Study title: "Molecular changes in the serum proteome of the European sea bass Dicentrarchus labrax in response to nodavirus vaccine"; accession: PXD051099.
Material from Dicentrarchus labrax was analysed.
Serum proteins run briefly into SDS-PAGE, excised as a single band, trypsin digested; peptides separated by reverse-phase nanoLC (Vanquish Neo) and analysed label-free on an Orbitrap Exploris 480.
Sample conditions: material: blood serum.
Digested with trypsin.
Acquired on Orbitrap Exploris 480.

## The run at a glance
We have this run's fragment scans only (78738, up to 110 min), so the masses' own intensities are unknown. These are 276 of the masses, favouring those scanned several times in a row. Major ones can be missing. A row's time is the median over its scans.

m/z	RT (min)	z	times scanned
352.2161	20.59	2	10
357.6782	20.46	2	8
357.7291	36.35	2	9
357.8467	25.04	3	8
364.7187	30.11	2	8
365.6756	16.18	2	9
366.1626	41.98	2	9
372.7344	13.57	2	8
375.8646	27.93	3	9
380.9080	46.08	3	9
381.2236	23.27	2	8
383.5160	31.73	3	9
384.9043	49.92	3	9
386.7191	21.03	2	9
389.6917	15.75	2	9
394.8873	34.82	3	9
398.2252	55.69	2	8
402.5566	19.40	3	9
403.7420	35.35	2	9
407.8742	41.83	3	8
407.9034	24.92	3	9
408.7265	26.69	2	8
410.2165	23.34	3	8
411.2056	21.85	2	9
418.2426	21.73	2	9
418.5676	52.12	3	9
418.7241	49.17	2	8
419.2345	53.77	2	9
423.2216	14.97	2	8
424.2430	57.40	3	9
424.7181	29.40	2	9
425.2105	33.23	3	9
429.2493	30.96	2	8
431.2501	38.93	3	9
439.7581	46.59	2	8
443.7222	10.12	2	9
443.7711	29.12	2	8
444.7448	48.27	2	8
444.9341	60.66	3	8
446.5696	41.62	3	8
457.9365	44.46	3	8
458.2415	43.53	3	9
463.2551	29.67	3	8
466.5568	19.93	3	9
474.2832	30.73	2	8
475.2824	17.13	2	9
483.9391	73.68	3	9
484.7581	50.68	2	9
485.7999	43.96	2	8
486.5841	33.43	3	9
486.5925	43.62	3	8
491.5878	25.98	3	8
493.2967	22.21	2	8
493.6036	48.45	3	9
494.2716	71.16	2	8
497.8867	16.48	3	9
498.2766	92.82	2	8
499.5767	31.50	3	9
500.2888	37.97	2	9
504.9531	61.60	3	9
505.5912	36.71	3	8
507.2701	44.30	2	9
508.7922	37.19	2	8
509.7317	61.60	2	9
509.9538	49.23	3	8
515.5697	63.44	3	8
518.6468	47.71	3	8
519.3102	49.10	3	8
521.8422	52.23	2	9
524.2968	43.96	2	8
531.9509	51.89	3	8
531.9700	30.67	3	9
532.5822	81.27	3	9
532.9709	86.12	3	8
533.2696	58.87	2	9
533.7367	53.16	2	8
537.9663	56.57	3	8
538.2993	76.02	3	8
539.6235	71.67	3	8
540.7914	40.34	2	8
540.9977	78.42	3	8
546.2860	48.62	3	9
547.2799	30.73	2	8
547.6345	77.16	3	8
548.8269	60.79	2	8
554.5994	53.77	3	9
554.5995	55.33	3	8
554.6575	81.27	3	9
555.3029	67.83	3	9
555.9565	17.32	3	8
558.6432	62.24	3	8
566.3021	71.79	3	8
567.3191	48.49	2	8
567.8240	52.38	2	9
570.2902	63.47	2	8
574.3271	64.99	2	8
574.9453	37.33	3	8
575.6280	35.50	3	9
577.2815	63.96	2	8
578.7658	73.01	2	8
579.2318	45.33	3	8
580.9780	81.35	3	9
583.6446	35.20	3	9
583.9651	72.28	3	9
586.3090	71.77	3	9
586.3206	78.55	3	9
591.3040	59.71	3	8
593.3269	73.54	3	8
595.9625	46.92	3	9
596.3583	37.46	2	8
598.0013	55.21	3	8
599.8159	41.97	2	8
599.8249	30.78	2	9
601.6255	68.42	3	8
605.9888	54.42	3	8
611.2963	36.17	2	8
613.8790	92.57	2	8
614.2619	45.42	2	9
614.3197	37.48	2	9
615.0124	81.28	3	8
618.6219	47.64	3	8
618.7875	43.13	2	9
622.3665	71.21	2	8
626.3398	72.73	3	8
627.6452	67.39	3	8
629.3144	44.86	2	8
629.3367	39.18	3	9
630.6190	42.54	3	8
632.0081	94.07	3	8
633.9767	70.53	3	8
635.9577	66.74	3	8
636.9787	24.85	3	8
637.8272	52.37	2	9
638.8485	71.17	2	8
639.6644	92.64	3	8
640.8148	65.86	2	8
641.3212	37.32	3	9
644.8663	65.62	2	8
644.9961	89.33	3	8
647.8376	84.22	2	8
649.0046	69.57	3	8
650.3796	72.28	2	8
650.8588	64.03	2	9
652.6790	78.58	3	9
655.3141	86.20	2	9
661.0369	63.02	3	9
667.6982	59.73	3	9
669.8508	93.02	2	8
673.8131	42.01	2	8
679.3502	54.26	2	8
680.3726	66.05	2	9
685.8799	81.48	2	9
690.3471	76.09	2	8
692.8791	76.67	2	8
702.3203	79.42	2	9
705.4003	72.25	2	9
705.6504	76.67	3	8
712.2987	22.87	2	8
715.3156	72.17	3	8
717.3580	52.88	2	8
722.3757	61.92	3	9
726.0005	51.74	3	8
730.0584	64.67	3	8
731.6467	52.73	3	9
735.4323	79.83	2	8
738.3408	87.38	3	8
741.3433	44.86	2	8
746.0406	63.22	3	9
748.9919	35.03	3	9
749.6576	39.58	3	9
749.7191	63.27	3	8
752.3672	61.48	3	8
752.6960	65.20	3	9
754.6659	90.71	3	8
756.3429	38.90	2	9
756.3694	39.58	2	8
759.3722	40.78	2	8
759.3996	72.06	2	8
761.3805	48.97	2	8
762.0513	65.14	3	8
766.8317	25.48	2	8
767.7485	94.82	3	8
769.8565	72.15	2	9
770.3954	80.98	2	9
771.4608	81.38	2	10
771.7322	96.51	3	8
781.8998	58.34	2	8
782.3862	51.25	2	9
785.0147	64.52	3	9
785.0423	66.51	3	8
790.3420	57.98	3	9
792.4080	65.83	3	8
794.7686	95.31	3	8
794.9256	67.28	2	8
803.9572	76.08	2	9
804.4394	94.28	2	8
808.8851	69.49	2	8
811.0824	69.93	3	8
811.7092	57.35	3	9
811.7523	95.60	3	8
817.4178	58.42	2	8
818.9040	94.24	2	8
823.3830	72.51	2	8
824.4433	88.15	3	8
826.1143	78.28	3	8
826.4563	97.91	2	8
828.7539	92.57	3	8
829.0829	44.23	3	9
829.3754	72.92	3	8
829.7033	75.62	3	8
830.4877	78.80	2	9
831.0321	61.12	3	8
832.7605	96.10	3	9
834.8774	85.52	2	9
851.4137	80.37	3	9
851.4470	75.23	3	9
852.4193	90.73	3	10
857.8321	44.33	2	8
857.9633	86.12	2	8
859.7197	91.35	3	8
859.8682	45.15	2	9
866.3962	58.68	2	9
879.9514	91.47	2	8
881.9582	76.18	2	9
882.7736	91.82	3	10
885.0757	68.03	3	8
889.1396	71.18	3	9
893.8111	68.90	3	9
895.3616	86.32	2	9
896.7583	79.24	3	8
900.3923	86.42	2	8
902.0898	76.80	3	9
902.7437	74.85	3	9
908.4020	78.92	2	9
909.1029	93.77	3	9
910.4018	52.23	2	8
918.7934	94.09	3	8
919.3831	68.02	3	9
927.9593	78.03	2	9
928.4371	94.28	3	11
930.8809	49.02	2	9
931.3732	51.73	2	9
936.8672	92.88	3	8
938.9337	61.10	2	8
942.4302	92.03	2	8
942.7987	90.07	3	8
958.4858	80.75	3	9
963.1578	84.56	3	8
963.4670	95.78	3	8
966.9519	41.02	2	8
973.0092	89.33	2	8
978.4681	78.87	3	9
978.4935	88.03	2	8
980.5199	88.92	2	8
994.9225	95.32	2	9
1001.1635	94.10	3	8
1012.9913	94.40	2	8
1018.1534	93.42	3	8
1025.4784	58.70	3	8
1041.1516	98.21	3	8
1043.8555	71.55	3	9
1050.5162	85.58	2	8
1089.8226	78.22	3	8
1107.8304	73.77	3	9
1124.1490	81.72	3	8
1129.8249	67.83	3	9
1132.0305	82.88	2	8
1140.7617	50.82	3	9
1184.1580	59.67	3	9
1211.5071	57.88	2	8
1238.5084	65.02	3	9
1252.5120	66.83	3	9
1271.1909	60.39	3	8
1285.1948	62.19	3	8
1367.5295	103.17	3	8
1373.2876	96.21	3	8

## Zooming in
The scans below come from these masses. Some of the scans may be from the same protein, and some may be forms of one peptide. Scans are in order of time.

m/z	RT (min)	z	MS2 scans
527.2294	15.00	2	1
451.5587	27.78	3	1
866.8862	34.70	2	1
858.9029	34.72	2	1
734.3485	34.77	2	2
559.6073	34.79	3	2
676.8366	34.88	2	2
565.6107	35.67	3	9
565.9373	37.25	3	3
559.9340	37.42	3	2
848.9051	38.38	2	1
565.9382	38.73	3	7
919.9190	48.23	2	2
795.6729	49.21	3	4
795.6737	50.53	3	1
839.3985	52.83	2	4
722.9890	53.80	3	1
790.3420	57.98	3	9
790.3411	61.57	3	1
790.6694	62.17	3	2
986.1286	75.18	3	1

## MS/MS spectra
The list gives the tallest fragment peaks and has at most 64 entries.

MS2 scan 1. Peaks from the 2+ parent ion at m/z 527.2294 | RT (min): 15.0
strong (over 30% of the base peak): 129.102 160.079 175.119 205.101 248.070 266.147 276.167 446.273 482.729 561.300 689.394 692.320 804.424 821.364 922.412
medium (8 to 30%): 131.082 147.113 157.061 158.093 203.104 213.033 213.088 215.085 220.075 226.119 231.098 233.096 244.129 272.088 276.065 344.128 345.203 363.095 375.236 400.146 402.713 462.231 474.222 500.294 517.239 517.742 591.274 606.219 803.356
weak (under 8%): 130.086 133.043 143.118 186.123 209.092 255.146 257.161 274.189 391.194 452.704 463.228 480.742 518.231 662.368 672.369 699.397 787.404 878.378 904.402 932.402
Best hit: MTETEADTR 0.99
Peaks accounted for:
- 276.167: y2
- 821.364: y7
- 692.320: y6
- 175.119: y1
- 922.412: y8
- 205.101: a2
- 233.096: b2
- 215.085: b2-H2O
- 591.274: y5
- 462.231: y4
- 803.356: y7-H2O
- 344.128: b3-H2O
- 158.093: y1-NH3
- 391.194: y3
- 904.402: y8-H2O
- 452.704: y8-H2O^2

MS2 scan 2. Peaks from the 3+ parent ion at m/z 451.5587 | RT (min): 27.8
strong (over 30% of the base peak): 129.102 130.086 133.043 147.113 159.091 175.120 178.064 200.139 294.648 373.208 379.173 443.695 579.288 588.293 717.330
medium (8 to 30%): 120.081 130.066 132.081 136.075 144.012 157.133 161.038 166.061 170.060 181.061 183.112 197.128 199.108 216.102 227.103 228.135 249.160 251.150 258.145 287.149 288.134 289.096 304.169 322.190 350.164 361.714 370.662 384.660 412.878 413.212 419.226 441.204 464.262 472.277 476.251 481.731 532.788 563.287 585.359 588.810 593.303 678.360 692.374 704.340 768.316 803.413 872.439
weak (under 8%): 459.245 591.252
Best hit: C[+57.0215]QLNDHIVPEK 0.99
Peaks accounted for:
- 129.102: y1-H2O
- 373.208: y3
- 147.113: y1
- 130.086: y1-NH3
- 133.043: a1
- 472.277: y4
- 289.096: b2
- 532.788: y9^2
- 130.066: y2-NH3^2
- 476.251: y8^2
- 384.660: b6^2
- 441.204: b7^2
- 361.714: y6^2
- 419.226: y7^2
- 768.316: b6
- 585.359: y5
- 481.731: b8-H2O^2
- 258.145: y2-H2O

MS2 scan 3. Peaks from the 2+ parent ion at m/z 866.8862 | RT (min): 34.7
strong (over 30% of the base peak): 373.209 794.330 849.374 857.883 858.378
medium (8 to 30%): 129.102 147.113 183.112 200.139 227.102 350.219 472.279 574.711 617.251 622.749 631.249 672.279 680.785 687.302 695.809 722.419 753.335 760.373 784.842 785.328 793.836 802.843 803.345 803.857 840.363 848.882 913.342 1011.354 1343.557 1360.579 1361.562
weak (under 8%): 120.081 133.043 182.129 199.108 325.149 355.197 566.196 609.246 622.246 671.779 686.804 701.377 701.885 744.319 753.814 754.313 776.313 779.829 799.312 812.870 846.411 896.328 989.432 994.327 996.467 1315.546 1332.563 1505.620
Compared with scan 2, this peptide measures about 380.10 Da heavier. The peaks in common include that scan's y1, y3 and y4. Shifted by that mass, divided by the ion's charge: scan 2's b6^2 to 574.711 (b9^2 here).
Best hit: QVDC[+57.0215]QLNDHIVPEK with a calcium ion in place of two protons (+37.947 Da) (unlocalised) 0.90
Peaks accounted for:
- 858.378: b7
- 373.209: y3
- 857.883: precursor-H2O^2
- 794.330: y13-NH3^2
- 793.836: b13^2
- 785.328: b13-NH3^2
- 695.809: y11^2
- 803.345: y13^2 M+1
- 802.843: y13^2
- 722.419: y6
- 1011.354: b8
- 227.102: internal-PE
- 574.711: b9^2
- 200.139: a2
- 672.279: b11-NH3^2
- 472.279: y4
- 680.785: b11^2
- 147.113: y1
- 631.249: b5
- 840.363: b7-H2O
- 784.842: b13-H2O^2
- 1360.579: b11
- 622.749: b10-NH3^2
- 129.102: y1-H2O
- 687.302: y11-NH3^2
- 1343.557: b11-NH3
- 753.335: y12^2
- 350.219: internal-HIV
- 622.246: b10-H2O^2
- 355.197: y3-H2O
- 1332.563: a11
- 994.327: b8-NH3
- 671.779: b11-H2O^2
- 686.804: y11-H2O^2
- 989.432: y8
- 1505.620: y12
- 566.196: b9-NH3^2
- 744.319: y12-H2O^2
- 325.149: b3-H2O
- 199.108: internal-PE-CO
- 133.043: Imm-C(cam)

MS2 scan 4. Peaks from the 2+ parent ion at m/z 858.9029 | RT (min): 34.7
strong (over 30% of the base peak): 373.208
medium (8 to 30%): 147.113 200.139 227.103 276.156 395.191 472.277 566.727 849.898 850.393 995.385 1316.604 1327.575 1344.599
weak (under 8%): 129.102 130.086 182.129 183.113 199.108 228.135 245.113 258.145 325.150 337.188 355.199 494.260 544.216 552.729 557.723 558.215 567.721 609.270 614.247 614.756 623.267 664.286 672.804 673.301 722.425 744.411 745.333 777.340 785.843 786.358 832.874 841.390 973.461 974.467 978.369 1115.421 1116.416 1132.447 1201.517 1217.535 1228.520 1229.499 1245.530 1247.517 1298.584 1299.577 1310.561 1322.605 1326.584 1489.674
Against scan 3, this peptide measures about 15.97 Da lighter. Shared peaks include scan 3's y1, y3, y4 and y6. Moved by the same mass, divided by the ion's charge: that scan's b8 to 995.385, b9^2 to 566.727, b11 to 1344.599, b11^2 to 672.804, y12 to 1489.674.
Best hit: QVDC[+57.0215]QLNDHIVPEK plus a sodium ion in place of a proton (+21.982 Da), site not determined 0.90
Peaks accounted for:
- 373.208: y3
- 1344.599: b11
- 850.393: precursor-NH3^2
- 227.103: internal-PE
- 566.727: b9^2
- 472.277: y4
- 1316.604: a11
- 147.113: y1
- 995.385: b8
- 1327.575: b11-NH3
- 849.898: precursor-H2O^2
- 200.139: a2
- 276.156: y2
- 129.102: y1-H2O
- 558.215: b9-NH3^2
- 199.108: internal-PE-CO
- 623.267: b10^2
- 1132.447: b9
- 1489.674: y12
- 355.199: y3-H2O
- 1245.530: b10
- 1326.584: b11-H2O
- 228.135: b2
- 673.301: b11^2 M+1
- 672.804: b11^2
- 258.145: y2-H2O
- 722.425: y6
- 1217.535: a10
- 1116.416: b9-NH3 M+1
- 130.086: y1-NH3
- 1115.421: b9-NH3
- 978.369: b8-NH3
- 614.756: b10-NH3^2
- 786.358: y13-NH3^2
- 664.286: b11-NH3^2
- 745.333: y12^2
- 557.723: b9-H2O^2
- 325.150: b3-H2O
- 777.340: b13-NH3^2

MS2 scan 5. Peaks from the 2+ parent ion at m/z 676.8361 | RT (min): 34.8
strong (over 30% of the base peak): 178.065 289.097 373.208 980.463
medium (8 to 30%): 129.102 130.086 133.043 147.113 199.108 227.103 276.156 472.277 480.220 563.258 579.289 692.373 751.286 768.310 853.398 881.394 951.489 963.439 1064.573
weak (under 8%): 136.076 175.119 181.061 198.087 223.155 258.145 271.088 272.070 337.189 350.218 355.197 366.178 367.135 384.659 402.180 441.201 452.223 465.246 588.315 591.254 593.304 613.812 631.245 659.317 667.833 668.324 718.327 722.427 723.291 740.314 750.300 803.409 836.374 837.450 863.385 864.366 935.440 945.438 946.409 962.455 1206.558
The same neutral mass as scan 2, in a different charge state, but 7 min later. The peaks in common include scan 2's b2, b6, b6^2, b7^2, y1, y3 and y4.
Best hit: C[+57.0215]QLNDHIVPEK 0.99
Peaks accounted for:
- 373.208: y3
- 980.463: b8
- 289.097: b2
- 147.113: y1
- 881.394: b7
- 768.310: b6
- 227.103: internal-PE
- 133.043: a1
- 1064.573: y9
- 472.277: y4
- 129.102: y1-H2O
- 130.086: y1-NH3
- 951.489: y8
- 963.439: b8-NH3
- 276.156: y2
- 853.398: a7
- 199.108: internal-PE-CO
- 480.220: internal-LNDH
- 751.286: b6-NH3
- 258.145: y2-H2O
- 864.366: b7-NH3
- 740.314: a6
- 272.070: b2-NH3
- 355.197: y3-H2O
- 402.180: b3
- 722.427: y6
- 668.324: precursor-NH3^2
- 837.450: y7
- 384.659: b6^2
- 367.135: internal-NDH
- 962.455: b8-H2O
- 1206.558: b10
- 350.218: internal-HIV
- 631.245: b5
- 441.201: b7^2
- 667.833: precursor-H2O^2
- 750.300: b6-H2O
- 863.385: b7-H2O
- 465.246: internal-DHIV
- 366.178: internal-DHI
- 271.088: b2-H2O

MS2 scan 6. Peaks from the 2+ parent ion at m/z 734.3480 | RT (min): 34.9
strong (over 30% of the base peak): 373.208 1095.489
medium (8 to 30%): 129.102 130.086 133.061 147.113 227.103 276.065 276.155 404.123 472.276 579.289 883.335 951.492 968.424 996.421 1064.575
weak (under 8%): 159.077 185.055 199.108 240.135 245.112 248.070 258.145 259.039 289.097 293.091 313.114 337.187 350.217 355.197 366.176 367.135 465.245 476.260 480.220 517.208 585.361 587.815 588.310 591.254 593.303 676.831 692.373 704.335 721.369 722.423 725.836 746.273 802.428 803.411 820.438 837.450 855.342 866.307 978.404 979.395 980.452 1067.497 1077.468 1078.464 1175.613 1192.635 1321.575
Against scan 5, the neutral mass is about 115.02 Da heavier. The peaks in common include that scan's y1, y2, y3, y4, y6, y7, y8 and y9. Shifted by that mass: scan 5's b2 to 404.123 (b3 here), b3 to 517.208 (b4 here), b5 to 746.273 (b6 here), b6 to 883.335 (b7 here), b7 to 996.421 (b8 here).
Best hit: DC[+57.0215]QLNDHIVPEK 0.99
Peaks accounted for:
- 373.208: y3
- 1095.489: b9
- 996.421: b8
- 147.113: y1
- 883.335: b7
- 227.103: internal-PE
- 276.065: b2
- 472.276: y4
- 951.492: y8
- 404.123: b3
- 1064.575: y9
- 129.102: y1-H2O
- 276.155: y2
- 130.086: y1-NH3
- 968.424: a8
- 855.342: a7
- 480.220: internal-LNDH
- 258.145: y2-H2O
- 1078.464: b9-NH3
- 199.108: internal-PE-CO
- 722.423: y6
- 248.070: a2
- 1192.635: y10
- 355.197: y3-H2O
- 979.395: b8-NH3
- 1175.613: y10-NH3
- 517.208: b4
- 837.450: y7
- 1067.497: a9
- 588.310: y10-NH3^2
- 1321.575: b11
- 866.307: b7-NH3
- 746.273: b6
- 350.217: internal-HIV
- 725.836: precursor-NH3^2
- 676.831: y11^2
- 367.135: internal-NDH
- 465.245: internal-DHIV
- 585.361: y5
- 289.097: internal-C[+57.0215]Q
- 978.404: b8-H2O
- 587.815: y10-H2O^2
- 366.176: internal-DHI

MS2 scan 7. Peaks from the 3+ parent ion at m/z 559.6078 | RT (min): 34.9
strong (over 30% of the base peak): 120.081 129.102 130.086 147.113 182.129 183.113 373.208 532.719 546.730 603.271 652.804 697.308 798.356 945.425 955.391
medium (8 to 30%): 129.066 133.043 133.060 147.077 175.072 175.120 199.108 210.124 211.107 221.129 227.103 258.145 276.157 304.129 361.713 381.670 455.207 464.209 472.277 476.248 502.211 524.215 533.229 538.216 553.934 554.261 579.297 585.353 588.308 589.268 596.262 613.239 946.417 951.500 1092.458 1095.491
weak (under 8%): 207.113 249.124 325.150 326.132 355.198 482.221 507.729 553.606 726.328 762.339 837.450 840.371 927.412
Compared with scan 4, this peptide measures about 39.99 Da lighter. The peaks in common include that scan's y1, y2, y3 and y4. Moved by the same mass, divided by the ion's charge: scan 4's b8 to 955.391, b9 to 1092.458, b9^2 to 546.730, b10^2 to 603.271, b11^2 to 652.804.
Best hit: QVD[-18.0106]C[+57.0215]QLNDHIVPEK 0.75
Peaks accounted for:
- 373.208: y3
- 546.730: b9^2
- 147.113: y1
- 129.102: y1-H2O
- 130.086: y1-NH3
- 603.271: b10^2
- 955.391: b8
- 652.804: b11^2
- 613.239: b5
- 227.103: internal-PE
- 472.277: y4
- 1092.458: b9
- 361.713: y6^2
- 588.308: y10-NH3^2
- 553.934: precursor-NH3^3
- 211.107: b2-NH3
- 476.248: y8^2
- 199.108: internal-PE-CO
- 210.124: b2-H2O
- 133.043: Imm-C(cam)
- 951.500: y8
- 276.157: y2
- 258.145: y2-H2O
- 585.353: y5
- 538.216: b9-NH3^2
- 325.150: b3
- 553.606: precursor-H2O^3
- 840.371: b7
- 837.450: y7
- 726.328: b6
- 355.198: y3-H2O

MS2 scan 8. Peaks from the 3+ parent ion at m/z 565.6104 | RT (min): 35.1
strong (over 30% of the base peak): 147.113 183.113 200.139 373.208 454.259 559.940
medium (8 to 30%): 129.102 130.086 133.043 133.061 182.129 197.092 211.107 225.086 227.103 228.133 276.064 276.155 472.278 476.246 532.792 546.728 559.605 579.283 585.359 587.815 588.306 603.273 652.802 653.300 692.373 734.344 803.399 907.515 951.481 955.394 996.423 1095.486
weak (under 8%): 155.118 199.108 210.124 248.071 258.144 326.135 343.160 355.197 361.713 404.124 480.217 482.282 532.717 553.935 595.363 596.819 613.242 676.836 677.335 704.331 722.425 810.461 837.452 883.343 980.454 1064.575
Against scan 4, this peptide measures about 21.98 Da lighter. Recurring here: that scan's b2, y1, y2, y3, y4 and y6. Shifted by that mass, divided by the ion's charge: scan 4's y12^2 to 734.344.
Best hit: QVDC[+57.0215]QLNDHIVPEK 0.99
Peaks accounted for:
- 373.208: y3
- 200.139: a2
- 147.113: y1
- 454.259: y4-H2O
- 559.940: precursor-NH3^3
- 546.728: b9-H2O^2
- 129.102: y1-H2O
- 559.605: precursor-H2O^3
- 130.086: y1-NH3
- 472.278: y4
- 211.107: b2-NH3
- 227.103: internal-PE
- 588.306: y10-NH3^2
- 276.064: internal-DC[+57.0215]
- 603.273: b10-H2O^2
- 532.792: y9^2
- 476.246: y8^2
- 955.394: b8-H2O
- 653.300: b11-NH3^2
- 652.802: b11-H2O^2
- 734.344: y12^2
- 133.043: Imm-C(cam)
- 587.815: y10-H2O^2
- 951.481: y8
- 228.133: b2
- 276.155: y2
- 585.359: y5
- 343.160: b3
- 404.124: internal-DC[+57.0215]Q
- 326.135: b3-NH3
- 677.335: y11^2 M+1
- 480.217: internal-LNDH
- 722.425: y6
- 199.108: internal-PE-CO
- 676.836: y11^2
- 355.197: y3-H2O
- 258.144: y2-H2O
- 361.713: y6^2
- 837.452: y7
- 1064.575: y9
- 613.242: b5-H2O
- 248.071: internal-DC[+57.0215]-CO
- 596.819: y10^2
- 210.124: b2-H2O

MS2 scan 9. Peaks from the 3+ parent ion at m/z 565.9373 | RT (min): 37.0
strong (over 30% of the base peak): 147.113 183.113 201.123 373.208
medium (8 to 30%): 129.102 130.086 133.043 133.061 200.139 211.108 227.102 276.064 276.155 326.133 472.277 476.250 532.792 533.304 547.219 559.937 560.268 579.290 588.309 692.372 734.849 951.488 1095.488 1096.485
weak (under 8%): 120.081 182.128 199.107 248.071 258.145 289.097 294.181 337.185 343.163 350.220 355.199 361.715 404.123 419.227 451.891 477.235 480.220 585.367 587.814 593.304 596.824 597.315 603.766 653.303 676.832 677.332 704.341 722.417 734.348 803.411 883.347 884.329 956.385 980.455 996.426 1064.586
Compared with scan 8, this peptide measures about 0.98 Da heavier. Shared peaks include that scan's y4, y5, y6, y6^2, y8, y8^2, y9 and y9^2. Shifted by that mass, divided by the ion's charge: scan 8's y10^2 to 597.315, y11^2 to 677.332, y12^2 to 734.849.
Best hit: QVDC[+57.0215]Q[+0.9840]LNDHIVPEK 0.75; Q[+0.9840]VDC[+57.0215]QLNDHIVPEK 0.25
The fragments leave the site open.
Fragments explained for the first candidate:
- 373.208: y3
- 147.113: y1
- 129.102: y1-H2O
- 211.108: b2-NH3
- 532.792: y9^2
- 130.086: y1-NH3
- 133.043: Imm-C(cam)
- 200.139: a2
- 227.102: internal-PE
- 472.277: y4
- 276.064: internal-DC[+57.0215]
- 588.309: y10-H2O^2
- 560.268: precursor-NH3^3
- 476.250: y8^2
- 951.488: y8
- 559.937: precursor-H2O^3
- 734.849: y12^2
- 547.219: b9-H2O^2
- 326.133: b3-NH3
- 276.155: y2
- 199.107: internal-PE-CO
- 1064.586: y9
- 480.220: internal-LNDH
- 343.163: b3
- 258.145: y2-H2O
- 722.417: y6
- 361.715: y6^2
- 419.227: y7^2
- 653.303: b11-H2O^2
- 603.766: b10-H2O^2
- 355.199: y3-H2O
- 677.332: y11^2
- 451.891: y11^3
- 585.367: y5
- 248.071: internal-DC[+57.0215]-CO
- 956.385: b8-H2O
- 597.315: y10^2
- 350.220: internal-HIV

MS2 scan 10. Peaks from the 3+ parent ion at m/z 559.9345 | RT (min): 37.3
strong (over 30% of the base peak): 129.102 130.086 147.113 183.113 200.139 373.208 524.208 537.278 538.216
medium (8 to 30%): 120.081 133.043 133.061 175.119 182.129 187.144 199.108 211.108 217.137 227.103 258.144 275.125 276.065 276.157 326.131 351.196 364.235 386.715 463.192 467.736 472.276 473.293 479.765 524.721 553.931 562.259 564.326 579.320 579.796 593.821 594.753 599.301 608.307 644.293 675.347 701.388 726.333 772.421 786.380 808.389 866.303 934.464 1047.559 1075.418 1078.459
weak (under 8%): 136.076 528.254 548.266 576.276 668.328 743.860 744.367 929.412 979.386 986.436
Compared with scan 8, the neutral mass is about 17.03 Da lighter. Recurring here: that scan's y1, y2, y3 and y4. Shifted by that mass, divided by the ion's charge: that scan's y8 to 934.464, y8^2 to 467.736, y9 to 1047.559, y11^2 to 668.328.
Best hit: QVDC[+57.0215]QLN[-17.0265]DHIVPEK 0.70
Peaks accounted for:
- 373.208: y3
- 129.102: y1-H2O
- 147.113: y1
- 538.216: b9-H2O^2
- 200.139: a2
- 130.086: y1-NH3
- 472.276: y4
- 553.931: precursor-H2O^3
- 579.796: y10-NH3^2
- 133.043: Imm-C(cam)
- 211.108: b2-NH3
- 594.753: b10-H2O^2
- 258.144: y2-H2O
- 726.333: b6-H2O
- 463.192: internal-LN[-17.0265]DH
- 934.464: y8
- 1047.559: y9
- 276.157: y2
- 326.131: b3-NH3
- 467.736: y8^2
- 644.293: b11-H2O^2
- 1075.418: b9-H2O
- 668.328: y11^2

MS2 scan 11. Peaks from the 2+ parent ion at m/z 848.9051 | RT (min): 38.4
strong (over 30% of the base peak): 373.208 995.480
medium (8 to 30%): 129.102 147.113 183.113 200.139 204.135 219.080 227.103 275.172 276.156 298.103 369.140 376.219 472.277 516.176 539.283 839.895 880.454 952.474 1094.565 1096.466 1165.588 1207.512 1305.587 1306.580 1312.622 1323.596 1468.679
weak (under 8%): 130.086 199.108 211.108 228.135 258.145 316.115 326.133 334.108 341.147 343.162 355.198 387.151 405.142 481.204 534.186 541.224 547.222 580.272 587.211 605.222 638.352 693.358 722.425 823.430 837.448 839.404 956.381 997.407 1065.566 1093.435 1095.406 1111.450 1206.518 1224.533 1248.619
Best hit: QVDC[+57.0215]QLN[+0.9840]DHIVPEK via the M+1 peak 0.90
Peaks accounted for:
- 373.208: y3
- 200.139: a2
- 1306.580: b11-NH3
- 147.113: y1
- 227.103: internal-PE
- 472.277: y4
- 1207.512: b10-NH3
- 1468.679: y12
- 839.895: precursor-NH3^2
- 1323.596: b11
- 129.102: y1-H2O
- 1305.587: b11-H2O
- 952.474: y8
- 276.156: y2
- 1111.450: b9
- 839.404: precursor-H2O^2
- 228.135: b2
- 1224.533: b10
- 1065.566: y9
- 199.108: internal-PE-CO
- 130.086: y1-NH3
- 547.222: b9-H2O^2
- 326.133: b3-NH3
- 1206.518: b10-H2O
- 343.162: b3
- 1093.435: b9-H2O
- 211.108: b2-NH3
- 722.425: y6
- 355.198: y3-H2O
- 258.145: y2-H2O
- 837.448: y7
- 956.381: b8-H2O
- 481.204: internal-LN[+0.9840]DH

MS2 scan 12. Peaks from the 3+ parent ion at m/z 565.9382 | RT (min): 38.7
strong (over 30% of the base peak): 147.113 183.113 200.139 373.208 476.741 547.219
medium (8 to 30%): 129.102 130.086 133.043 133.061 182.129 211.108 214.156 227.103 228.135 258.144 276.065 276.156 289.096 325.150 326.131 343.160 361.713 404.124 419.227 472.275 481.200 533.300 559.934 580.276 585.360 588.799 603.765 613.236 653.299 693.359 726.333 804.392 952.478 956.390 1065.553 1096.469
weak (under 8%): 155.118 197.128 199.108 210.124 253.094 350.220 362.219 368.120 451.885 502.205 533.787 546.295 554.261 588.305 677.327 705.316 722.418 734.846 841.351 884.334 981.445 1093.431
Against scan 8, the neutral mass is about 0.98 Da heavier. The peaks in common include scan 8's b3, y1, y2, y3, y4, y5, y6 and y6^2. Moved by the same mass, divided by the ion's charge: scan 8's y8 to 952.478, y8^2 to 476.741, y9 to 1065.553, y11^2 to 677.327, y12^2 to 734.846.
Best hit: QVDC[+57.0215]QLN[+0.9840]DHIVPEK 0.99
Peaks accounted for:
- 373.208: y3
- 200.139: a2
- 147.113: y1
- 547.219: b9-H2O^2
- 476.741: y8^2
- 130.086: y1-NH3
- 129.102: y1-H2O
- 472.275: y4
- 952.478: y8
- 588.799: y10-NH3^2
- 227.103: internal-PE
- 276.065: internal-DC[+57.0215]
- 211.108: b2-NH3
- 559.934: precursor-H2O^3
- 419.227: y7^2
- 133.043: Imm-C(cam)
- 603.765: b10-H2O^2
- 361.713: y6^2
- 481.200: internal-LN[+0.9840]DH
- 1065.553: y9
- 404.124: internal-DC[+57.0215]Q
- 326.131: b3-NH3
- 343.160: b3
- 585.360: y5
- 258.144: y2-H2O
- 653.299: b11-H2O^2
- 289.096: internal-C[+57.0215]Q
- 228.135: b2
- 276.156: y2
- 325.150: b3-H2O
- 613.236: b5-H2O
- 734.846: y12^2
- 451.885: y11^3
- 841.351: b7-H2O
- 199.108: internal-PE-CO
- 210.124: b2-H2O
- 588.305: y10-H2O^2
- 677.327: y11^2
- 368.120: internal-N[+0.9840]DH
- 1093.431: b9-H2O
- 722.418: y6
- 253.094: internal-DH
- 350.220: internal-HIV
- 197.128: internal-VP

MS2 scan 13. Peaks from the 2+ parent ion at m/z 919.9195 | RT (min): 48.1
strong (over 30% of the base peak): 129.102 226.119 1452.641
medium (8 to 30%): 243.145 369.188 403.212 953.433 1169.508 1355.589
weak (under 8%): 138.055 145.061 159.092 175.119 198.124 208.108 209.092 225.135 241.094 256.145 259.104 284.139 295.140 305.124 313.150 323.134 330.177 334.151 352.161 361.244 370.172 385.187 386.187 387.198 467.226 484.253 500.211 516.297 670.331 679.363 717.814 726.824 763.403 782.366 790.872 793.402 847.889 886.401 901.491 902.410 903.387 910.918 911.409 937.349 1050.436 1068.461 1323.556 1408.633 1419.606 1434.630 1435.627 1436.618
Best hit: GSNKPWTDC[+57.0215]NYLPMR 0.99
Peaks accounted for:
- 1452.641: y11
- 403.212: y3
- 1169.508: y9
- 243.145: internal-NK
- 953.433: y7
- 1355.589: y10
- 369.188: b4-H2O
- 1068.461: y8
- 370.172: b4-NH3
- 726.824: y11^2
- 911.409: precursor-NH3^2
- 790.872: y12^2
- 175.119: y1
- 1436.618: b12
- 516.297: y4
- 387.198: b4
- 284.139: internal-PW
- 484.253: b5
- 1435.627: y11-H2O M+1
- 259.104: b3
- 241.094: b3-H2O
- 256.145: internal-PW-CO
- 670.331: b6
- 679.363: y5
- 793.402: y6
- 145.061: b2
- 1434.630: y11-H2O
- 910.918: precursor-H2O^2
- 467.226: b5-NH3
- 1408.633: a12
- 330.177: internal-SNK
- 385.187: internal-PWT
- 886.401: b8
- 159.092: Imm-W
- 500.211: internal-PWTD
- 717.814: y11-H2O^2
- 1419.606: b12-NH3
- 847.889: y13^2

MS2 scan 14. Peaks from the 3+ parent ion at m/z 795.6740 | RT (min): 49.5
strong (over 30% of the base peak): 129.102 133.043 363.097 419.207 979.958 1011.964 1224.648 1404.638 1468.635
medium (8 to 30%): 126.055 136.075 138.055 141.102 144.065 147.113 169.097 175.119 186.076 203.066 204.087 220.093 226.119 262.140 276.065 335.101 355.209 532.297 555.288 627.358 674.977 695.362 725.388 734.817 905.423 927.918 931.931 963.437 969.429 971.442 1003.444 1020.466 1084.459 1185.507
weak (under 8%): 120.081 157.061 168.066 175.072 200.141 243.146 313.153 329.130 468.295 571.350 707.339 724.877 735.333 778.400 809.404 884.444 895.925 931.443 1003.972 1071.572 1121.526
Best hit: SDC[+57.0215]PAGSNKPWTDC[+57.0215]NYLPM[+15.9949]R 0.99
Peaks accounted for:
- 133.043: Imm-C(cam)
- 419.207: y3
- 1011.964: y17^2
- 363.097: b3
- 1404.638: y11-CH4SO
- 1468.635: y11
- 979.958: y17-CH4SO^2
- 555.288: internal-PAGSNK
- 226.119: internal-PAG
- 136.075: Imm-Y
- 203.066: b2
- 927.918: y15^2
- 355.209: y3-CH4SO
- 969.429: y7
- 963.437: y16^2
- 175.119: y1
- 335.101: a3
- 532.297: y4
- 1003.444: y17-NH3^2
- 674.977: y17^3
- 695.362: y5
- 1084.459: y8
- 734.817: y11^2
- 1185.507: y9
- 1020.466: y8-CH4SO
- 175.072: a2
- 329.130: internal-C[+57.0215]PA
- 931.443: y16-CH4SO^2
- 895.925: y15-CH4SO^2
- 313.153: internal-PAGS
- 809.404: y6
- 468.295: y4-CH4SO

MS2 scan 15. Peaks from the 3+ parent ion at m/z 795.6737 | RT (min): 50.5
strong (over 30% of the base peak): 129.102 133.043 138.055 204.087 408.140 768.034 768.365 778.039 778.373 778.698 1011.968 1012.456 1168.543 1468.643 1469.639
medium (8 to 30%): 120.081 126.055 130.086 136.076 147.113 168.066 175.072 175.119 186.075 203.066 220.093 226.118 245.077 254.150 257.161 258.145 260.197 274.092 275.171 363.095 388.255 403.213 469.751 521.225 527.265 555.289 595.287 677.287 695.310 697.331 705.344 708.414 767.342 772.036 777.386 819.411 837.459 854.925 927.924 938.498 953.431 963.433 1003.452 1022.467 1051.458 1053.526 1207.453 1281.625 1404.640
Best hit: SDC[+57.0215]PAGSNKPW[+15.9949]TDC[+57.0215]NYLPMR 0.35
Peaks accounted for:
- 133.043: Imm-C(cam)
- 1011.968: y17^2
- 1469.639: y11 M+1
- 1468.643: y11
- 403.213: y3
- 136.076: Imm-Y
- 363.095: b3
- 203.066: b2
- 963.433: y16^2
- 1003.452: y17-NH3^2
- 927.924: y15^2
- 175.119: y1
- 677.287: y10-H2O^2
- 175.072: a2
- 953.431: y7

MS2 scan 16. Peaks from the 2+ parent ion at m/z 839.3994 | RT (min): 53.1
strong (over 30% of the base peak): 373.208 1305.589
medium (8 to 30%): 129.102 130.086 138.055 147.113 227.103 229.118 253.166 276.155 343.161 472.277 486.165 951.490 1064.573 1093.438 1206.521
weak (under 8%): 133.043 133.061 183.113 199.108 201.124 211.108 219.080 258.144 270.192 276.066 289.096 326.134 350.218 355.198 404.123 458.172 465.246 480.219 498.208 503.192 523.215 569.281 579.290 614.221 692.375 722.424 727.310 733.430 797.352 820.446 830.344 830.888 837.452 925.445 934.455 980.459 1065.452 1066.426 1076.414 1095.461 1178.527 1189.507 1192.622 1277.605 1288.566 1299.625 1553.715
Against scan 8, this peptide measures about 17.03 Da lighter. Shared peaks include scan 8's y1, y2, y3, y4, y6, y7, y8 and y9. Shifted by that mass: scan 8's b2 to 211.108, b3 to 326.134.
Best hit: [-17.0265]-QVDC[+57.0215]QLNDHIVPEK 0.99
Peaks accounted for:
- 373.208: y3
- 1305.589: b11
- 1093.438: b9
- 1206.521: b10
- 147.113: y1
- 227.103: internal-PE
- 472.277: y4
- 129.102: y1-H2O
- 951.490: y8
- 1064.573: y9
- 276.155: y2
- 130.086: y1-NH3
- 343.161: internal-LND
- 486.165: b4
- 133.043: Imm-C(cam)
- 326.134: b3
- 614.221: b5
- 183.113: a2
- 199.108: internal-PE-CO
- 1178.527: a10
- 258.144: y2-H2O
- 727.310: b6
- 480.219: internal-LNDH
- 722.424: y6
- 1288.566: b11-NH3
- 837.452: y7
- 355.198: y3-H2O
- 276.066: internal-DC[+57.0215]
- 404.123: internal-DC[+57.0215]Q
- 289.096: internal-C[+57.0215]Q
- 934.455: y8-NH3
- 1192.622: y10
- 458.172: a4
- 503.192: internal-VDC[+57.0215]Q
- 830.888: precursor-NH3^2
- 465.246: internal-DHIV
- 350.218: internal-HIV
- 1076.414: b9-NH3
- 211.108: b2

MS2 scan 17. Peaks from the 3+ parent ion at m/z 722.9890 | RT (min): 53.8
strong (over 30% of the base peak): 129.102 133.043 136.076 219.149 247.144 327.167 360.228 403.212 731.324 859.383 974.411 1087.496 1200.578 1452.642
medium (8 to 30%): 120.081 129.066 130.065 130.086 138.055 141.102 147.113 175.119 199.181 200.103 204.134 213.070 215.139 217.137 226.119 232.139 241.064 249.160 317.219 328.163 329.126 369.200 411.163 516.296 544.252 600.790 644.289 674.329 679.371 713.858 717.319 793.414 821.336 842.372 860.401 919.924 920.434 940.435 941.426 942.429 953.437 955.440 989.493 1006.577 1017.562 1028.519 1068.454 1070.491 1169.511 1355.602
Relative to scan 13, the neutral mass is about 328.12 Da heavier. Recurring here: scan 13's y4, y5, y6, y7, y8, y9, y10 and y11.
Best hit: C[+57.0215]PAGSNKPWTDC[+57.0215]NYLPMR 0.99
Peaks accounted for:
- 1452.642: y11
- 136.076: Imm-Y
- 403.212: y3
- 133.043: a1
- 175.119: y1
- 329.126: b3
- 955.440: y16^2
- 953.437: y7
- 1169.511: y9
- 516.296: y4
- 717.319: precursor-NH3^3
- 1068.454: y8
- 226.119: internal-PAG
- 679.371: y5
- 793.414: y6
- 1355.602: y10
- 919.924: y15^2

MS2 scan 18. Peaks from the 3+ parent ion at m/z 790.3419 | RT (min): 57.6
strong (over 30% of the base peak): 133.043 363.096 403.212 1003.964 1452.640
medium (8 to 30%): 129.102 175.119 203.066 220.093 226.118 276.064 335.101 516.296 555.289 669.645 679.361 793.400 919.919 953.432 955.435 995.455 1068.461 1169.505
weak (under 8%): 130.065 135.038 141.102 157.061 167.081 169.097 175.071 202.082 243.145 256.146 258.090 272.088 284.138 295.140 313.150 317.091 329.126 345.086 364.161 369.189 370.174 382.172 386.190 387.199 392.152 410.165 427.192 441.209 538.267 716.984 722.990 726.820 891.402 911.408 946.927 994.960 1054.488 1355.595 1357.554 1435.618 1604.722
Compared with scan 14, the neutral mass is about 16.00 Da lighter. The peaks in common include scan 14's b2, b3 and y1. Moved by the same mass: that scan's y3 to 403.212, y4 to 516.296, y5 to 679.361, y6 to 793.400, y7 to 953.432.
Best hit: SDC[+57.0215]PAGSNKPWTDC[+57.0215]NYLPMR 0.99
Peaks accounted for:
- 133.043: Imm-C(cam)
- 1452.640: y11
- 1003.964: y17^2
- 403.212: y3
- 363.096: b3
- 555.289: internal-PAGSNK
- 955.435: y16^2
- 919.919: y15^2
- 953.432: y7
- 203.066: b2
- 1169.505: y9
- 516.296: y4
- 1068.461: y8
- 226.118: internal-PAG
- 995.455: y17-NH3^2
- 679.361: y5
- 276.064: internal-DC[+57.0215]
- 175.119: y1
- 335.101: a3
- 793.400: y6
- 669.645: y17^3
- 141.102: internal-PA-CO
- 175.071: a2
- 726.820: y11^2
- 329.126: internal-C[+57.0215]PA
- 313.150: internal-PAGS
- 243.145: internal-NK
- 1355.595: y10
- 169.097: internal-PA
- 722.990: y18^3
- 202.082: internal-SN
- 427.192: internal-PAGSN
- 386.190: y3-NH3
- 994.960: y17-H2O^2
- 911.408: y15-NH3^2
- 387.199: internal-GSNK
- 1435.618: y11-NH3
- 284.138: internal-PW
- 946.927: y16-NH3^2
- 345.086: b3-H2O
- 891.402: y14^2
- 258.090: internal-C[+57.0215]P
- 256.146: internal-PW-CO

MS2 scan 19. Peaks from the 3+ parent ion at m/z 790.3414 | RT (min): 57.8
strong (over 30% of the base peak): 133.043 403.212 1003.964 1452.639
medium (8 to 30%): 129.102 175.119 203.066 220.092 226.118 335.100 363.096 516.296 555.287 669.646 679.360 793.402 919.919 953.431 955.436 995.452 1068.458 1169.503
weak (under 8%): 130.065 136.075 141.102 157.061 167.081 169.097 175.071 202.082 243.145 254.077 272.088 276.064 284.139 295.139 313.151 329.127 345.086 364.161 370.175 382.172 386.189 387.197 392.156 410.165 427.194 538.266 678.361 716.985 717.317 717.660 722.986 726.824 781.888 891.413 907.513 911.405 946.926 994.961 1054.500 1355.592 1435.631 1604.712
Same precursor as scan 18 and at about the same time. The peaks in common include scan 18's y11, y11^2, y14^2, y15^2, y16^2, y17^2, y17^3 and y18^3.
Best hit: SDC[+57.0215]PAGSNKPWTDC[+57.0215]NYLPMR 0.99
Peaks accounted for:
- 133.043: Imm-C(cam)
- 1452.639: y11
- 1003.964: y17^2
- 403.212: y3
- 363.096: b3
- 555.287: internal-PAGSNK
- 919.919: y15^2
- 953.431: y7
- 955.436: y16^2
- 516.296: y4
- 203.066: b2
- 1169.503: y9
- 226.118: internal-PAG
- 1068.458: y8
- 679.360: y5
- 335.100: a3
- 995.452: y17-NH3^2
- 793.402: y6
- 175.119: y1
- 669.646: y17^3
- 313.151: internal-PAGS
- 726.824: y11^2
- 243.145: internal-NK
- 329.127: internal-C[+57.0215]PA
- 141.102: internal-PA-CO
- 169.097: internal-PA
- 1355.592: y10
- 276.064: internal-DC[+57.0215]
- 175.071: a2
- 722.986: y18^3
- 202.082: internal-SN
- 427.194: internal-PAGSN
- 136.075: Imm-Y
- 386.189: y3-NH3
- 284.139: internal-PW
- 994.961: y17-H2O^2
- 946.926: y16-NH3^2
- 345.086: b3-H2O
- 891.413: y14^2
- 387.197: internal-GSNK
- 911.405: y15-NH3^2

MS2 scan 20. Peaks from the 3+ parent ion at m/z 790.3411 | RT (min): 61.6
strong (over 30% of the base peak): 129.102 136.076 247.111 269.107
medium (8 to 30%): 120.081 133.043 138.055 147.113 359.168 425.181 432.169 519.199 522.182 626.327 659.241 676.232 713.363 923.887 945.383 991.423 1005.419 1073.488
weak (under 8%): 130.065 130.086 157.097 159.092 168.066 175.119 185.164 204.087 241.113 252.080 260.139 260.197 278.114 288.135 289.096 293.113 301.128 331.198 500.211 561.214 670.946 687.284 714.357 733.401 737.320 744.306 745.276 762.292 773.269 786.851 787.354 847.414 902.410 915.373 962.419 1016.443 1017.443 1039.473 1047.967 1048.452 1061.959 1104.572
Best hit: RSDC[+57.0215]PAGSNKPWTDC[+57.0215]NYLPM 0.99
Peaks accounted for:
- 247.111: y2
- 136.076: Imm-Y
- 923.887: b16^2
- 1073.488: b10
- 1005.419: b17^2
- 133.043: Imm-C(cam)
- 519.199: b4
- 945.383: b9
- 359.168: b3
- 687.284: b6
- 159.092: Imm-W
- 1061.959: b18^2
- 500.211: internal-PWTD
- 744.306: b7
- 915.373: b16-NH3^2
- 787.354: b14^2 M+1
- 786.851: b14^2

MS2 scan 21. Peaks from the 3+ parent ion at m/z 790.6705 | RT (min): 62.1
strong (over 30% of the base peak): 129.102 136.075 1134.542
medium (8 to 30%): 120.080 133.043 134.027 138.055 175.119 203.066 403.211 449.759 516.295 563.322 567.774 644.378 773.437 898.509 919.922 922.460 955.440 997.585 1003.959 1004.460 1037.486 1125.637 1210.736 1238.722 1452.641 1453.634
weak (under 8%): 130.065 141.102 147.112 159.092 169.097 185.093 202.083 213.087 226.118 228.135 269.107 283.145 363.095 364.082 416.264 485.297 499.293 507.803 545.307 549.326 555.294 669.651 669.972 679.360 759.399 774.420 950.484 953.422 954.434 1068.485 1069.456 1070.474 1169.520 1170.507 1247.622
Best hit: SDC[+57.0215]PAGSN[+0.9840]KPWTDC[+57.0215]NYLPMR 0.15; SDC[+57.0215]PAGSNKPWTDC[+57.0215]NYLPMR via the M+1 peak 0.15; SDC[+57.0215]PAGSNKPWTDC[+57.0215]N[+0.9840]YLPMR 0.05
Fragments explained for the first candidate:
- 136.075: Imm-Y
- 1453.634: y11 M+1
- 403.211: y3
- 1004.460: y17^2
- 133.043: Imm-C(cam)
- 1452.641: y11
- 203.066: b2
- 175.119: y1
- 516.295: y4
- 679.360: y5
- 226.118: internal-PAG
- 669.972: y17^3
- 953.422: y7
- 363.095: b3
- 159.092: Imm-W
- 1169.520: y9

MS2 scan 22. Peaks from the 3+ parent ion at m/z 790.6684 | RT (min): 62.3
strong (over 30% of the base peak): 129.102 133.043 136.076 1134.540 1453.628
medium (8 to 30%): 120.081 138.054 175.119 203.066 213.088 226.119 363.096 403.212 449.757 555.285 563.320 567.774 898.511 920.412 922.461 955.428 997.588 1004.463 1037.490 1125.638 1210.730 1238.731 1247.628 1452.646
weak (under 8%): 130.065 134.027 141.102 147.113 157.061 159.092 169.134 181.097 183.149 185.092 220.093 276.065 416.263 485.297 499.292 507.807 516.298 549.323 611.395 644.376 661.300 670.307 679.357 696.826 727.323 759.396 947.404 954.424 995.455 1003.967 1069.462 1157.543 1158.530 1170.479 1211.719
Relative to scan 18, this peptide measures about 0.98 Da heavier. Recurring here: scan 18's b2, b3, y1, y3, y4 and y5. Moved by the same mass, divided by the ion's charge: that scan's y7 to 954.424, y8 to 1069.462, y9 to 1170.479, y11 to 1453.628, y11^2 to 727.323.
Best hit: SDC[+57.0215]PAGSNKPWTDC[+57.0215]N[+0.9840]YLPMR 0.99
Peaks accounted for:
- 136.076: Imm-Y
- 133.043: Imm-C(cam)
- 1453.628: y11
- 1004.463: y17^2
- 403.212: y3
- 175.119: y1
- 555.285: internal-PAGSNK
- 203.066: b2
- 920.412: y15^2
- 363.096: b3
- 226.119: internal-PAG
- 1170.479: y9
- 954.424: y7
- 516.298: y4
- 947.404: y16-NH3^2
- 679.357: y5
- 159.092: Imm-W
- 1069.462: y8
- 995.455: y17-H2O^2
- 727.323: y11^2

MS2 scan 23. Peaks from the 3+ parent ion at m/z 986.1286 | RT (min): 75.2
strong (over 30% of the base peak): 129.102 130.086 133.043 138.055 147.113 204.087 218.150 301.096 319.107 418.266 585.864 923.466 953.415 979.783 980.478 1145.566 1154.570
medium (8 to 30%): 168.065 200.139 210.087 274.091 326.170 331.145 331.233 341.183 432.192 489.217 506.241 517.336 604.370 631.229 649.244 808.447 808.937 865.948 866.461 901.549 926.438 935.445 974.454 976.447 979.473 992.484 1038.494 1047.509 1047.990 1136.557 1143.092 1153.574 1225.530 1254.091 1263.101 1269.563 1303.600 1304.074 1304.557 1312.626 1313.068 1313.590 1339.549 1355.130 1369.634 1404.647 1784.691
Best hit: ASC[+57.0215]LGC[+57.0215]PVEIDDNSEDLRSPLSVSIAK with an aluminium ion in place of three protons (+23.958 Da); the site is not settled 0.90
Peaks accounted for:
- 218.150: y2
- 585.864: y11^2
- 147.113: y1
- 129.102: y1-H2O
- 301.096: b3-H2O
- 1154.570: y21^2
- 133.043: Imm-C(cam)
- 418.266: y4
- 319.107: b3
- 1145.566: y21-H2O^2
- 130.086: y1-NH3
- 923.466: y17^2
- 1263.101: y23^2
- 808.447: y15^2
- 1304.557: b24-H2O^2
- 200.139: y2-H2O
- 331.233: y3
- 1313.590: b24^2
- 631.229: b6-H2O
- 1047.509: y19-H2O^2
- 331.145: internal-C[+57.0215]LG
- 604.370: y6
- 1254.091: y23-H2O^2
- 649.244: b6
- 432.192: b4
- 901.549: y9
- 489.217: b5
- 865.948: y16^2
- 517.336: y5
- 1047.990: y19-NH3^2

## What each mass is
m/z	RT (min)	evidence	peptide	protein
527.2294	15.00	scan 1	MTETEADTR	kng1
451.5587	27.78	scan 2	C[+57.0215]QLNDHIVPEK	kng1
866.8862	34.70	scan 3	QVDC[+57.0215]QLNDHIVPEK with a calcium ion in place of two protons (+37.947 Da); the site is not settled	kng1
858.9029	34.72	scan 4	QVDC[+57.0215]QLNDHIVPEK plus a sodium ion in place of a proton (+21.982 Da), site not determined	kng1
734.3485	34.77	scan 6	DC[+57.0215]QLNDHIVPEK	kng1
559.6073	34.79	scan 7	QVD[-18.0106]C[+57.0215]QLNDHIVPEK (uncertain)	kng1, if the peptide is right
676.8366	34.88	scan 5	C[+57.0215]QLNDHIVPEK	kng1
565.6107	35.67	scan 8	QVDC[+57.0215]QLNDHIVPEK	kng1
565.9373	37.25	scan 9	QVDC[+57.0215]Q[+0.9840]LNDHIVPEK (site uncertain)	kng1
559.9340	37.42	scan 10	QVDC[+57.0215]QLN[-17.0265]DHIVPEK (uncertain)	kng1, if the peptide is right
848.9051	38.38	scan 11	QVDC[+57.0215]QLN[+0.9840]DHIVPEK via the M+1 peak	kng1
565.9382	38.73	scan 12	QVDC[+57.0215]QLN[+0.9840]DHIVPEK	kng1
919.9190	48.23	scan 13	GSNKPWTDC[+57.0215]NYLPMR	kng1
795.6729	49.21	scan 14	SDC[+57.0215]PAGSNKPWTDC[+57.0215]NYLPM[+15.9949]R	kng1
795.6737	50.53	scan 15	SDC[+57.0215]PAGSNKPW[+15.9949]TDC[+57.0215]NYLPMR (only a guess)	kng1, if the peptide is right
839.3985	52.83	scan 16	[-17.0265]-QVDC[+57.0215]QLNDHIVPEK	kng1
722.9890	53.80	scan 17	C[+57.0215]PAGSNKPWTDC[+57.0215]NYLPMR	kng1
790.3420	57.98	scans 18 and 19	SDC[+57.0215]PAGSNKPWTDC[+57.0215]NYLPMR	kng1
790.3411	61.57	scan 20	RSDC[+57.0215]PAGSNKPWTDC[+57.0215]NYLPM	kng1
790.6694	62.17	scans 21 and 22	SDC[+57.0215]PAGSNKPWTDC[+57.0215]N[+0.9840]YLPMR	kng1
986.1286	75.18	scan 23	ASC[+57.0215]LGC[+57.0215]PVEIDDNSEDLRSPLSVSIAK, carrying an aluminium ion in place of three protons (+23.958 Da) at an undetermined site	kng1

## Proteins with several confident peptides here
- Scans 1, 2, 3, 4, 5, 6, 8, 9, 11, 12, 13, 14, 16, 17, 18, 19, 20, 22 and 23: 9 peptides of Cystatin kininogen-type domain-containing protein (kng1, A0A8P4KQN8). These scans cover residues 165-185 and 200-249 of its 449 residues. Scans 7, 10, 15 and 21 may belong here too.